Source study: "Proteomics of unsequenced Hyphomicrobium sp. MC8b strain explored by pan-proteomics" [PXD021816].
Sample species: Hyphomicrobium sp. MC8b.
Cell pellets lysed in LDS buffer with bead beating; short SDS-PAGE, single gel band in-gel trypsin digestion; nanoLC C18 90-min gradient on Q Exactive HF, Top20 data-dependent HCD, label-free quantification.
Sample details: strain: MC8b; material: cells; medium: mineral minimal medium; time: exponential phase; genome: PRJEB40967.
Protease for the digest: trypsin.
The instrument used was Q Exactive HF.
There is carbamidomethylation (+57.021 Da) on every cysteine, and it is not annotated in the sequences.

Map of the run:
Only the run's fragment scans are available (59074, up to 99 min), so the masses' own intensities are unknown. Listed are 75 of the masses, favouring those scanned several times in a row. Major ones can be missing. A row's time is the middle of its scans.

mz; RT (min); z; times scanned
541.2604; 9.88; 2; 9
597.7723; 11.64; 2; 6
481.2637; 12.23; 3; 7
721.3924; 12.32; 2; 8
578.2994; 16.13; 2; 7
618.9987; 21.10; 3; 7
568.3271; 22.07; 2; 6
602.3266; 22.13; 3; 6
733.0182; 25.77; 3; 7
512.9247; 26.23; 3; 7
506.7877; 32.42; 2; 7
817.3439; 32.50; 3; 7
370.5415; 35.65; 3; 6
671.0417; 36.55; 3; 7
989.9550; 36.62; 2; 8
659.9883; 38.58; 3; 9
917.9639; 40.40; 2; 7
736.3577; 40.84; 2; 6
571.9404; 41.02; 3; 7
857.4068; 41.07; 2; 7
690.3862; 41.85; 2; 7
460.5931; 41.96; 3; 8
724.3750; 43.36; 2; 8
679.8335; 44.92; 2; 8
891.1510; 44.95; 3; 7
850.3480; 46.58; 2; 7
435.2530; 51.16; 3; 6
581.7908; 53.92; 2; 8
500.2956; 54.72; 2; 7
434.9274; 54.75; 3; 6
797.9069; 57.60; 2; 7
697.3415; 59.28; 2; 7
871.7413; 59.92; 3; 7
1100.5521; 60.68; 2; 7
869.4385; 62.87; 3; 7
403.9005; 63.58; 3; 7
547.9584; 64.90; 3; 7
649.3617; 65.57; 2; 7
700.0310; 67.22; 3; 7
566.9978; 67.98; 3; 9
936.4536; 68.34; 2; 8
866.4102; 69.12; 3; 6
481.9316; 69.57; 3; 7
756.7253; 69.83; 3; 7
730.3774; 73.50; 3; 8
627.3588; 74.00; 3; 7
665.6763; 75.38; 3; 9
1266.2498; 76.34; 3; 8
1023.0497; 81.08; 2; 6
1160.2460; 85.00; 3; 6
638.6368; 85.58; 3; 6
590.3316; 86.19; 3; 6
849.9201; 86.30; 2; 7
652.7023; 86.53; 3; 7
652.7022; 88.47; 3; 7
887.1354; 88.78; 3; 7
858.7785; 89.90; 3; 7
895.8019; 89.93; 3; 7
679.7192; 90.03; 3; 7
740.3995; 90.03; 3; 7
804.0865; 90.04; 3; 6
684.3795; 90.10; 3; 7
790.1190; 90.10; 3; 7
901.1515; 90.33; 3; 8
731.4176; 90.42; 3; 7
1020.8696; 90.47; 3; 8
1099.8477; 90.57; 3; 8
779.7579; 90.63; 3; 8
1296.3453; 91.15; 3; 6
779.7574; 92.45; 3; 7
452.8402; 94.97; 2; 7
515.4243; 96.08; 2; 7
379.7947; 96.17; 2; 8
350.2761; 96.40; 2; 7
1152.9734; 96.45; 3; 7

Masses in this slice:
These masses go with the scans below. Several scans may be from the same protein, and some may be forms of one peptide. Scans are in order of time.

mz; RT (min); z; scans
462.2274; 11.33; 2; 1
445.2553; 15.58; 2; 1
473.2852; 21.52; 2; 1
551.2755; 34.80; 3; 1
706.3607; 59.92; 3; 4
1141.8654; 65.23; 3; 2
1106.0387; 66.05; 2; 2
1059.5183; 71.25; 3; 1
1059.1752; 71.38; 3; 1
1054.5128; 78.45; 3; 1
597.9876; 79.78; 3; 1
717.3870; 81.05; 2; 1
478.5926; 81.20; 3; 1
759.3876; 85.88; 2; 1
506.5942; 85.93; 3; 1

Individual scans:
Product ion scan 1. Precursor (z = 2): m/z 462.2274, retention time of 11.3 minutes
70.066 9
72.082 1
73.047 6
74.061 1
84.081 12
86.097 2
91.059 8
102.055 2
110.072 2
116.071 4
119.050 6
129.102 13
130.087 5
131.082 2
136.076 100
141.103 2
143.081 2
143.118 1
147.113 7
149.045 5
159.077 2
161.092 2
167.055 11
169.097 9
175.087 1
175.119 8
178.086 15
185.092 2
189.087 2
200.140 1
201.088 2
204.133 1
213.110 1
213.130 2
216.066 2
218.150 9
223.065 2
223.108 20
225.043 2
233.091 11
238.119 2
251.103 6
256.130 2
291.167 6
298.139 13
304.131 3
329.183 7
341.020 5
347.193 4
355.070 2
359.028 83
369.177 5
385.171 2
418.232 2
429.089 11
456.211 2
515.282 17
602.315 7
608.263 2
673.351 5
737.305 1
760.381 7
Ion assignments: 147.11 (y1 +K); 218.15 (y2 +A); 347.19 (y3 +E); 418.23 (y4 +A); 515.28 (y5 +P); 602.32 (y6 +S); 673.35 (y7 +A); 760.38 (y8 +S); 251.10 (b2 +YS); 129.10 (y1-H2O); 130.09 (y1-NH3); 200.14 (y2-H2O); 329.18 (y3-H2O); 233.09 (b2-H2O); 304.13 (b3-H2O); 223.11 (a2); 131.08 (internal SA-CO); 141.10 (internal PA-CO); 159.08 (internal SA); 169.10 (internal PA); 185.09 (internal SP); 201.09 (internal AE); 238.12 (internal ASP-H2O); 256.13 (internal ASP); 298.14 (internal PAE); 369.18 (internal PAEA); 385.17 (internal SPAE); 70.07 (P immonium); 84.08 (K-NH3 immonium); 102.06 (E immonium); 136.08 (Y immonium)
Best candidate: YSASPAEAK, probability 99%
Source protein: DNA gyrase subunit A (gyrA, A0A1I7N2R8, Hyphomicrobium facile)

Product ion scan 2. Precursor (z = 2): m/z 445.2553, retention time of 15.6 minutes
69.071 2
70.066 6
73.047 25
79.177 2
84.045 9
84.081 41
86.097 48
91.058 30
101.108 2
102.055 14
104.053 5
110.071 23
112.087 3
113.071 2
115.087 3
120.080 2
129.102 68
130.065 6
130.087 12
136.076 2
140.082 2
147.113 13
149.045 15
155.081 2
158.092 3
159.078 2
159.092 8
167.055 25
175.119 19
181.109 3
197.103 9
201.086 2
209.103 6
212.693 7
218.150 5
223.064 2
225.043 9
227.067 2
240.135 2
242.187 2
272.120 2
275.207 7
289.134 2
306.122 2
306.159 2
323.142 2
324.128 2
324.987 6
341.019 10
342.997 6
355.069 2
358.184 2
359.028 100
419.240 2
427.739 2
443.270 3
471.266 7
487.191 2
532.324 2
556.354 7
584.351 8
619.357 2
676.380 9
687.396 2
Ion assignments: 175.12 (y1 +R); 306.16 (y2 +M); 419.24 (y3 +I); 532.32 (y4 +I); 619.36 (y5 +S); 676.38 (y6 +G); 358.18 (b4); 471.27 (b5 +I); 584.35 (b6 +I); 158.09 (y1-NH3); 289.13 (y2-NH3); 197.10 (b2-NH3); 443.27 (a5); 556.35 (a6); 86.10 (L/I immonium); 104.05 (M immonium); 112.09 (R-NH3 immonium)
Best candidate: GRGSIIMR, probability 99%
Source protein: DNA gyrase subunit A (gyrA, A0A1I7N2R8, Hyphomicrobium facile)

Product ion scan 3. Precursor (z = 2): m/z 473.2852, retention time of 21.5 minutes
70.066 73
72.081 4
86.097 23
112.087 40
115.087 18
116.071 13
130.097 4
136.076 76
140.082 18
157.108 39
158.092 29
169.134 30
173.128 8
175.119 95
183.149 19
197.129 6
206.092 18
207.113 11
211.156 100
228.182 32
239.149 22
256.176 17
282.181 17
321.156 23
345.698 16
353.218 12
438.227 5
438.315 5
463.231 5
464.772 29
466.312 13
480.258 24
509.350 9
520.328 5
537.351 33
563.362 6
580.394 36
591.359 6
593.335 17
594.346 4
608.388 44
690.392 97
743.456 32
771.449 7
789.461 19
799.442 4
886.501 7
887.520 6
Ion assignments: 175.12 (y1 +R); 480.26 (y4 +AAY); 593.34 (y5 +L); 690.39 (y6 +P); 345.70 (y6++); 789.46 (y7 +V); 256.18 (b2 +RV); 466.31 (b4 +PL); 537.35 (b5 +A); 608.39 (b6 +A); 771.45 (b7 +Y); 157.11 (y1-H2O); 158.09 (y1-NH3); 321.16 (y2-NH3); 463.23 (y4-NH3); 239.15 (b2-NH3); 520.33 (b5-NH3); 591.36 (b6-NH3); 228.18 (a2); 438.32 (a4); 580.39 (a6); 743.46 (a7); 464.77 (prec-NH3++); 169.13 (internal VP-CO); 197.13 (internal VP); 282.18 (internal PLA); 353.22 (internal PLAA); 70.07 (P immonium); 72.08 (V immonium); 86.10 (L/I immonium); 112.09 (R-NH3 immonium); 136.08 (Y immonium)
Best candidate: RVPLAAYR, probability 99%
Source protein: DNA gyrase subunit A (gyrA, A0A1I7N2R8, Hyphomicrobium facile)

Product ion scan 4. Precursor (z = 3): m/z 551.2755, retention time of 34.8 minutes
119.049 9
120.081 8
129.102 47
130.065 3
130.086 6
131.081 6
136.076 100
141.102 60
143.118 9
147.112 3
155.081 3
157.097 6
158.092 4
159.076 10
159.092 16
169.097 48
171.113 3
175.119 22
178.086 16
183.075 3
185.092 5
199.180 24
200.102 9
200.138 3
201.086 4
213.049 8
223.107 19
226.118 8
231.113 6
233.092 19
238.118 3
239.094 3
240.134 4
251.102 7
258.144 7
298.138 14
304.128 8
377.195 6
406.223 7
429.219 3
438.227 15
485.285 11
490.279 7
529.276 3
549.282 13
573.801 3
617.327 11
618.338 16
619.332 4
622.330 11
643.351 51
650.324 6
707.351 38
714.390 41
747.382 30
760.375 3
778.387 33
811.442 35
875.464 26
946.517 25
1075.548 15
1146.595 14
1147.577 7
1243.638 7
Compared with scan 1, this peptide measures about 728.36 Da heavier. The peaks in common include that scan's b2. Moved by the same mass: that scan's y1 to 875.46 (y7 here), y2 to 946.52 (y8 here), y3 to 1075.55 (y9 here), y4 to 1146.60 (y10 here), y5 to 1243.64 (y11 here).
Ion assignments: 175.12 (y1 +R); 377.20 (y3 +MA); 490.28 (y4 +L); 618.34 (y5 +Q); 747.38 (y6 +E); 875.46 (y7 +K); 946.52 (y8 +A); 1075.55 (y9 +E); 1146.60 (y10 +A); 573.80 (y10++); 1243.64 (y11 +P); 622.33 (y11++); 251.10 (b2 +YS); 158.09 (y1-NH3); 529.28 (y9-H2O++); 233.09 (b2-H2O); 304.13 (b3-H2O); 223.11 (a2); 298.14 (internal PAE); 136.08 (Y immonium)
Best candidate: YSASPAEAKEQLMAR, probability 99%
Source protein: DNA gyrase subunit A (gyrA, A0A1I7N2R8, Hyphomicrobium facile)

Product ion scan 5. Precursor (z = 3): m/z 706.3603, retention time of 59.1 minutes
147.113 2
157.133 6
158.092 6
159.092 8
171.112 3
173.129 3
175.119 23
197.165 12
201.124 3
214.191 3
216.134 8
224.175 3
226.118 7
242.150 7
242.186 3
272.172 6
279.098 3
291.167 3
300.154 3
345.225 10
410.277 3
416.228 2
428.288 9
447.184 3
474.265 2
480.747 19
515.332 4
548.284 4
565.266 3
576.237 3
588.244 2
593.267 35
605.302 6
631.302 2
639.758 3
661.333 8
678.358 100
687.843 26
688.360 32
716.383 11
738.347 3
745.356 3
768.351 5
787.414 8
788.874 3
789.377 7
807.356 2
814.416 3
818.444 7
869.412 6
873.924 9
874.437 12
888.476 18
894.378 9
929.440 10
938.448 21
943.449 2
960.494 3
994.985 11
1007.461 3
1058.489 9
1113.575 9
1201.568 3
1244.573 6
Ion assignments: 175.12 (y1 +R); 345.23 (y3 +GI); 474.27 (y4 +E); 416.23 (y7++ +SNR); 960.49 (y8 +E); 480.75 (y8++); 631.30 (y10++ +WD); 687.84 (y11++ +L); 745.36 (y12++ +D); 788.87 (y13++ +S); 873.92 (y15++ +GI); 938.45 (y16++ +E); 994.99 (y17++ +I); 242.19 (b2 +KI); 158.09 (y1-NH3); 814.42 (y7-NH3); 1058.49 (y9-NH3); 1244.57 (y10-NH3); 929.44 (y16-H2O++); 224.18 (b2-H2O); 214.19 (a2); 300.15 (internal IEG); 159.09 (W immonium)
Best candidate: KIEGISDLWDESNREGIR, probability 99%
Source protein: DNA gyrase subunit A (gyrA, A0A1I7N2R8, Hyphomicrobium facile)

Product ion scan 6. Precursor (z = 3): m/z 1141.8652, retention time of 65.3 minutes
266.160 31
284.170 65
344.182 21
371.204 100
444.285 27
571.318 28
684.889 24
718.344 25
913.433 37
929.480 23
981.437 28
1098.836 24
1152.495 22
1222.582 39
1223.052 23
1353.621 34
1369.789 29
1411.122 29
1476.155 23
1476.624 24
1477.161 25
Ion assignments: 284.17 (y2 +HK); 371.20 (y3 +S); 571.32 (y5 +TV); 929.48 (y8 +CVV); 1476.16 (y25++); 1098.84 (y28+++ +TEI); 718.34 (b6); 1477.16 (b25++); 266.16 (y2-H2O); 344.18 (internal TEI)
Best candidate: KTEIMDFEGDVDDEDLIQREDCVVTVSHK with an M+1 precursor, probability 85%
Source protein: DNA gyrase subunit A (gyrA, A0A1I7N2R8, Hyphomicrobium facile)

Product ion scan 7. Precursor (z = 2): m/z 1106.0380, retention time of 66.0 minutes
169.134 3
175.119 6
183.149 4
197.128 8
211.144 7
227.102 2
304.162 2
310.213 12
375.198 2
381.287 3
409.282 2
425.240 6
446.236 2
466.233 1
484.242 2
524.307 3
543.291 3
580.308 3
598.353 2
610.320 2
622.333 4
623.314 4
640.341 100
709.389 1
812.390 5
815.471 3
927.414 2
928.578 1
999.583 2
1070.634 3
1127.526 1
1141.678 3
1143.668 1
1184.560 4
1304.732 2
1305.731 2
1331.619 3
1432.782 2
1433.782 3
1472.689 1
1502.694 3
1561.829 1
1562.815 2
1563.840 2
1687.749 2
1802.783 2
Ion assignments: 175.12 (y1 +R); 304.16 (y2 +E); 375.20 (y3 +A); 446.24 (y4 +A); 543.29 (y5 +P); 640.34 (y6 +P); 812.39 (y8 +GD); 927.41 (y9 +D); 1127.53 (y11 +SI); 1184.56 (y12 +G); 1331.62 (y13 +F); 1502.69 (y15 +GN); 1802.78 (y18 +DGQ); 197.13 (b2 +VP); 310.21 (b3 +L); 409.28 (b4 +V); 524.31 (b5 +D); 709.39 (b7 +GQ); 622.33 (y6-H2O); 623.31 (y6-NH3); 169.13 (a2); 381.29 (a4); 183.15 (internal PL-CO); 211.14 (internal PL); 425.24 (internal PLVD); 466.23 (internal PPAAE); 610.32 (internal PLVDGQ)
Best candidate: VPLVDGQGNFGSIDGDPPAAER, probability 99%
Source protein: DNA gyrase subunit A (gyrA, A0A1I7N2R8, Hyphomicrobium facile)

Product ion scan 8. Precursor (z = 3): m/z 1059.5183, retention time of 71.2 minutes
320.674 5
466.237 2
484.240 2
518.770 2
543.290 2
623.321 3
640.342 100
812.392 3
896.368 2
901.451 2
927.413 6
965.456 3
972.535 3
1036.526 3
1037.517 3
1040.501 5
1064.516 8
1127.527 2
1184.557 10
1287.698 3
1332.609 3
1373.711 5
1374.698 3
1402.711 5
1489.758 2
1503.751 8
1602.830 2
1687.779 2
Ion assignments: 543.29 (y5); 640.34 (y6 +P); 320.67 (y6++); 812.39 (y8 +GD); 927.41 (y9 +D); 1040.50 (y10 +I); 1127.53 (y11 +S); 1184.56 (y12 +G); 1687.78 (y17); 965.46 (b8); 1064.52 (b9 +V); 1373.71 (b12 +PLV); 623.32 (y6-NH3); 901.45 (b8-CH4SO); 1036.53 (a9)
Best candidate: LAQDFSM(ox)RVPLVDGQGNFGSIDGDPPAAER with an M+1 precursor, probability 85%
Source protein: a variant or close relative of DNA gyrase subunit A (gyrA, A0A1I7N2R8, Hyphomicrobium facile)

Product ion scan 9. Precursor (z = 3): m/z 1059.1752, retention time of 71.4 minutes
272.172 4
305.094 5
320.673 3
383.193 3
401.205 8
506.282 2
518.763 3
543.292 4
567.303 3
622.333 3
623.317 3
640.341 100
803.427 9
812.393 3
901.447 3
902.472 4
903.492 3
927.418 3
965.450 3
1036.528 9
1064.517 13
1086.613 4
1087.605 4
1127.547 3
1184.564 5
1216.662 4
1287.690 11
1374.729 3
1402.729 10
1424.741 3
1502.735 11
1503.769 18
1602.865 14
Relative to scan 7, this peptide measures about 964.44 Da heavier. The peaks in common include that scan's y5, y6, y8, y9, y11 and y12.
Ion assignments: 543.29 (y5); 640.34 (y6 +P); 320.67 (y6++); 812.39 (y8 +GD); 927.42 (y9 +D); 1127.55 (y11 +SI); 1184.56 (y12 +G); 965.45 (b8); 1064.52 (b9 +V); 622.33 (y6-H2O); 623.32 (y6-NH3); 1036.53 (a9)
Best candidate: LAQDFSM(ox)RVPLVDGQGNFGSIDGDPPAAER, probability 90%
Source protein: a variant or close relative of DNA gyrase subunit A (gyrA, A0A1I7N2R8, Hyphomicrobium facile)

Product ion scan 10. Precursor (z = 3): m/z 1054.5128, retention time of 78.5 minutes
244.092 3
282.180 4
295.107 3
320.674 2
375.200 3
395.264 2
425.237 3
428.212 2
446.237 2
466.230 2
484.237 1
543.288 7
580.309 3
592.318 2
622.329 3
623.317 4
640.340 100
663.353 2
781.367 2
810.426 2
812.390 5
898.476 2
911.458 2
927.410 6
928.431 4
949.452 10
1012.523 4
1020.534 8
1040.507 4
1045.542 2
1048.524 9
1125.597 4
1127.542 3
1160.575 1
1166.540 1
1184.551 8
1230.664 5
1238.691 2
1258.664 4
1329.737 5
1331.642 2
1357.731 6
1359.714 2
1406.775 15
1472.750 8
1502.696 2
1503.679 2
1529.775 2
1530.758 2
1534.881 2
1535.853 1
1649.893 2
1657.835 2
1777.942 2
Ion assignments: 375.20 (y3 +AER); 446.24 (y4 +A); 543.29 (y5 +P); 640.34 (y6 +P); 320.67 (y6++); 812.39 (y8 +GD); 927.41 (y9 +D); 1040.51 (y10 +I); 1127.54 (y11 +S); 1184.55 (y12 +G); 1331.64 (y13 +F); 1502.70 (y15 +GN); 428.21 (b4); 949.45 (b8); 1048.52 (b9 +V); 1258.66 (b11 +PL); 1357.73 (b12 +V); 1472.75 (b13 +D); 1529.78 (b14 +G); 1657.84 (b15 +Q); 622.33 (y6-H2O); 623.32 (y6-NH3); 1166.54 (y12-H2O); 466.23 (b8-H2O++); 1020.53 (a9); 1230.66 (a11); 1329.74 (a12); 244.09 (internal QD); 425.24 (internal PLVD)
Best candidate: LAQDFSMRVPLVDGQGNFGSIDGDPPAAER with an M+2 precursor, probability 95%
Source protein: a variant or close relative of DNA gyrase subunit A (gyrA, A0A1I7N2R8, Hyphomicrobium facile)

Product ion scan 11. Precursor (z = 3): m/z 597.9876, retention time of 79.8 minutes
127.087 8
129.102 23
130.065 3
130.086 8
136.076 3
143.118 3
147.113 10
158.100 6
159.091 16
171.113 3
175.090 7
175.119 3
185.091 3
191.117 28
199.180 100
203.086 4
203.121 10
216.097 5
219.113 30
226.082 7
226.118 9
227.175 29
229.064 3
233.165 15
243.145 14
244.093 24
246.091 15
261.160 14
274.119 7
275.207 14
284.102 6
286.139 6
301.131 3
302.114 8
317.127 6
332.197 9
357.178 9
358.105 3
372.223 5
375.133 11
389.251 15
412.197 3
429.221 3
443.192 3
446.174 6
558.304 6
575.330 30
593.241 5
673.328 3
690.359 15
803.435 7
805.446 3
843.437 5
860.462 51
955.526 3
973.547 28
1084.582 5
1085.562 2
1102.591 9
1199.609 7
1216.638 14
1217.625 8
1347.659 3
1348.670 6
Ion assignments: 147.11 (y1 +K); 275.21 (y2 +K); 389.25 (y3 +N); 575.33 (y4 +W); 803.44 (y6 +LD); 860.46 (y7 +G); 973.55 (y8 +L); 1216.64 (y10 +NE); 1347.66 (y11 +M); 227.18 (b2 +IL); 690.36 (b6); 1102.59 (b10); 1217.63 (b11 +D); 129.10 (y1-H2O); 130.09 (y1-NH3); 372.22 (y3-NH3); 843.44 (y7-NH3); 955.53 (y8-H2O); 558.30 (b5-H2O); 673.33 (b6-NH3); 1084.58 (b10-H2O); 1085.56 (b10-NH3); 1199.61 (b11-H2O); 199.18 (a2); 143.12 (internal LG-CO); 171.11 (internal LG); 175.09 (internal AM-CO); 191.12 (internal FA-CO); 203.09 (internal AM); 216.10 (internal NE-CO); 219.11 (internal FA); 226.08 (internal NE-H2O); 233.17 (internal LF-CO); 243.15 (internal NK); 244.09 (internal NE); 246.09 (internal MN); 261.16 (internal LF); 274.12 (internal DW-CO); 286.14 (internal GLD); 301.13 (internal WN); 302.11 (internal DW); 317.13 (internal AMN); 332.20 (internal LFA); 357.18 (internal NEL); 375.13 (internal MNE); 429.22 (internal WNK); 446.17 (internal AMNE); 159.09 (W immonium)
Best candidate: ILFAMNELGLDWNKK, probability 99%
Source protein: DNA gyrase subunit A (gyrA, A0A1I7N2R8, Hyphomicrobium facile)

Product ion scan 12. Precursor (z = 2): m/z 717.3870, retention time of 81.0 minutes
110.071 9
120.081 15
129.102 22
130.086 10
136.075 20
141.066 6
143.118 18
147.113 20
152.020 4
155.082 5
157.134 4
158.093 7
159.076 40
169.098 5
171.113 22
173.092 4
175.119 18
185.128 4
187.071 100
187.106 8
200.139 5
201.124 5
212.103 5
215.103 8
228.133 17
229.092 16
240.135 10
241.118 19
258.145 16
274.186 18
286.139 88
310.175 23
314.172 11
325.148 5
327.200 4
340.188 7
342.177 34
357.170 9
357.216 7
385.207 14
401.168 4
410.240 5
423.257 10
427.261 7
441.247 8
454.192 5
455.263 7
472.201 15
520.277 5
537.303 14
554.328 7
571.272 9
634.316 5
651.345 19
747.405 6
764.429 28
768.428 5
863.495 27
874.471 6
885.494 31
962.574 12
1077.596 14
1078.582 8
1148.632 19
Ion assignments: 147.11 (y1 +K); 310.18 (y2 +Y); 423.26 (y3 +L); 537.30 (y4 +N); 651.35 (y5 +N); 764.43 (y6 +L); 863.50 (y7 +V); 962.57 (y8 +V); 1077.60 (y9 +D); 1148.63 (y10 +A); 187.07 (b2 +DA); 286.14 (b3 +V); 472.20 (b5 +AD); 571.27 (b6 +V); 129.10 (y1-H2O); 130.09 (y1-NH3); 520.28 (y4-NH3); 634.32 (y5-NH3); 747.41 (y6-NH3); 454.19 (b5-H2O); 159.08 (a2); 258.15 (a3); 143.12 (internal AV-CO); 171.11 (internal AV); 187.11 (internal DV-CO); 200.14 (internal LN-CO); 215.10 (internal DV); 228.13 (internal LN); 229.09 (internal NN); 314.17 (internal DVV); 327.20 (internal VLN); 342.18 (internal LNN); 385.21 (internal VADV); 441.25 (internal VLNN); 455.26 (internal LNNL); 136.08 (Y immonium)
Best candidate: DAVADVVLNNLYK, probability 99%
Source protein: DNA gyrase subunit A (gyrA, A0A1I7N2R8, Hyphomicrobium facile)

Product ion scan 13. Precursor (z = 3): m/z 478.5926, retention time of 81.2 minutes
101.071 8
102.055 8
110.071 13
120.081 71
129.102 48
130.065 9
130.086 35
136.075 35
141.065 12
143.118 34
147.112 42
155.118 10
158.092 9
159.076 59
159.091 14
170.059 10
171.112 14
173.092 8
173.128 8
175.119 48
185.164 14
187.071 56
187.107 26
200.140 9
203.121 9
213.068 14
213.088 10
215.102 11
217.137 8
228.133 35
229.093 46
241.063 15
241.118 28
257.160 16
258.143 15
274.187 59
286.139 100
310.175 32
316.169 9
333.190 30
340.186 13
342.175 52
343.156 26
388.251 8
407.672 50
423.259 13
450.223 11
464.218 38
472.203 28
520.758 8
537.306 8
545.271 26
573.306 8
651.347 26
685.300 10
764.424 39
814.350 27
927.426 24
The same neutral mass as scan 12, in a different charge state and at about the same time. Recurring here: that scan's b3, b5, y1, y2, y3, y4, y5 and y6.
Ion assignments: 147.11 (y1 +K); 310.18 (y2 +Y); 423.26 (y3 +L); 537.31 (y4 +N); 651.35 (y5 +N); 764.42 (y6 +L); 187.07 (b2 +DA); 286.14 (b3 +V); 472.20 (b5 +AD); 129.10 (y1-H2O); 130.09 (y1-NH3); 159.08 (a2); 258.14 (a3); 342.18 (internal LNN); 136.08 (Y immonium)
Best candidate: DAVADVVLNNLYK, probability 99%
Source protein: DNA gyrase subunit A (gyrA, A0A1I7N2R8, Hyphomicrobium facile)

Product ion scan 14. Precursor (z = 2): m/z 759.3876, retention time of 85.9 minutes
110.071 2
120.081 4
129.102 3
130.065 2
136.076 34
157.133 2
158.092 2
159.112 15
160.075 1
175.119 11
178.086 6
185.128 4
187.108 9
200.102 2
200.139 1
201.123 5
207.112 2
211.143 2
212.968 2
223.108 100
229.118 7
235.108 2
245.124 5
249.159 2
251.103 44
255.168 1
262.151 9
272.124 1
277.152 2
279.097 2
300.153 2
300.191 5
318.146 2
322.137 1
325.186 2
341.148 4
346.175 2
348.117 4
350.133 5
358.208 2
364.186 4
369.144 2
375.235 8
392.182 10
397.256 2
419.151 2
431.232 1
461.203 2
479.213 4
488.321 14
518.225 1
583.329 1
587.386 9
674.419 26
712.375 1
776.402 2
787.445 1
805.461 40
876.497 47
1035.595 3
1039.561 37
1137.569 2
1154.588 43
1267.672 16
Ion assignments: 175.12 (y1 +R); 262.15 (y2 +S); 375.24 (y3 +I); 488.32 (y4 +I); 587.39 (y5 +V); 674.42 (y6 +S); 805.46 (y7 +M); 876.50 (y8 +A); 1039.56 (y9 +Y); 1154.59 (y10 +D); 1267.67 (y11 +L); 251.10 (b2 +SY); 364.19 (b3 +L); 479.21 (b4 +D); 158.09 (y1-NH3); 245.12 (y2-NH3); 358.21 (y3-NH3); 787.45 (y7-H2O); 1137.57 (y10-NH3); 346.18 (b3-H2O); 461.20 (b4-H2O); 223.11 (a2); 159.11 (internal SV-CO); 187.11 (internal SV); 201.12 (internal IS); 207.11 (internal YA-CO); 229.12 (internal LD); 235.11 (internal YA); 279.10 (internal DY); 300.19 (internal SVI); 318.15 (internal MSV); 350.13 (internal DYA); 392.18 (internal YLD); 431.23 (internal MSVI); 136.08 (Y immonium)
Best candidate: SYLDYAMSVIISR, probability 99%
Source protein: DNA gyrase subunit A (gyrA, A0A1I7N2R8, Hyphomicrobium facile)

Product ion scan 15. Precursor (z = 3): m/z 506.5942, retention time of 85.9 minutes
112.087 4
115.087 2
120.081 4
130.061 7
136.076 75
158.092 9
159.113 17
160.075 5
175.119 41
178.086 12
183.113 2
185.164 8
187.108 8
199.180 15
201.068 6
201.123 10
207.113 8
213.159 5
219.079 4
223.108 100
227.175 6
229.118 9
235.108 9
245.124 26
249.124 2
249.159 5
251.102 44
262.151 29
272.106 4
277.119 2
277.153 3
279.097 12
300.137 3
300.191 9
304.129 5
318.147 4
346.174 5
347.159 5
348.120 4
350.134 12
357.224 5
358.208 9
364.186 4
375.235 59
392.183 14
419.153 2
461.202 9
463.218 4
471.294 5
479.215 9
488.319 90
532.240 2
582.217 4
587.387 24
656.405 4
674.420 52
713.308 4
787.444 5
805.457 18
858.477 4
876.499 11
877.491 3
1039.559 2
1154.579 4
Same neutral mass as scan 14, in a different charge state and at about the same time. Shared peaks include scan 14's y3, y4, y5, y6, y7, y8, y9 and y10.
Ion assignments: 175.12 (y1 +R); 262.15 (y2 +S); 375.24 (y3 +I); 488.32 (y4 +I); 587.39 (y5 +V); 674.42 (y6 +S); 805.46 (y7 +M); 876.50 (y8 +A); 1039.56 (y9 +Y); 1154.58 (y10 +D); 251.10 (b2 +SY); 364.19 (b3 +L); 479.22 (b4 +D); 713.31 (b6 +YA); 158.09 (y1-NH3); 245.12 (y2-NH3); 357.22 (y3-H2O); 358.21 (y3-NH3); 471.29 (y4-NH3); 656.41 (y6-H2O); 787.44 (y7-H2O); 346.17 (b3-H2O); 461.20 (b4-H2O); 223.11 (a2); 159.11 (internal SV-CO); 183.11 (internal IS-H2O); 185.16 (internal VI-CO); 187.11 (internal SV); 199.18 (internal II-CO); 201.07 (internal MS-H2O); 201.12 (internal IS); 207.11 (internal YA-CO); 213.16 (internal VI); 219.08 (internal MS); 227.18 (internal II); 229.12 (internal LD); 235.11 (internal YA); 249.16 (internal YL-CO); 277.15 (internal YL); 279.10 (internal DY); 300.14 (internal MSV-H2O); 300.19 (internal SVI); 318.15 (internal MSV); 350.13 (internal DYA); 392.18 (internal YLD); 463.22 (internal LDYA); 112.09 (R-NH3 immonium); 136.08 (Y immonium)
Best candidate: SYLDYAMSVIISR, probability 99%
Source protein: DNA gyrase subunit A (gyrA, A0A1I7N2R8, Hyphomicrobium facile)

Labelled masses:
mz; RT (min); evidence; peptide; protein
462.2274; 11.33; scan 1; YSASPAEAK; gyrA
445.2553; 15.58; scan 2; GRGSIIMR; gyrA
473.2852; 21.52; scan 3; RVPLAAYR; gyrA
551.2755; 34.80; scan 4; YSASPAEAKEQLMAR; gyrA
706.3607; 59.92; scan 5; KIEGISDLWDESNREGIR; gyrA
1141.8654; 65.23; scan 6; KTEIMDFEGDVDDEDLIQREDCVVTVSHK with an M+1 precursor; gyrA
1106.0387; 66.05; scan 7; VPLVDGQGNFGSIDGDPPAAER; gyrA
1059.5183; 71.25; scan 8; LAQDFSM(ox)RVPLVDGQGNFGSIDGDPPAAER with an M+1 precursor; a variant or close relative of gyrA
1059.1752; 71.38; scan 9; LAQDFSM(ox)RVPLVDGQGNFGSIDGDPPAAER; a variant or close relative of gyrA
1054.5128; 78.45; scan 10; LAQDFSMRVPLVDGQGNFGSIDGDPPAAER with an M+2 precursor; a variant or close relative of gyrA
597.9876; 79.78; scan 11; ILFAMNELGLDWNKK; gyrA
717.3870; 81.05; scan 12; DAVADVVLNNLYK; gyrA
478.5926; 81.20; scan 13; DAVADVVLNNLYK; gyrA
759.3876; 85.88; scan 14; SYLDYAMSVIISR; gyrA
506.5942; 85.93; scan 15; SYLDYAMSVIISR; gyrA

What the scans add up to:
- Scans 1, 2, 3, 4, 5, 6, 7, 8, 9, 10, 11, 12, 13, 14 and 15: 11 peptides of DNA gyrase subunit A (gyrA, A0A1I7N2R8, Hyphomicrobium facile) or of its close relatives.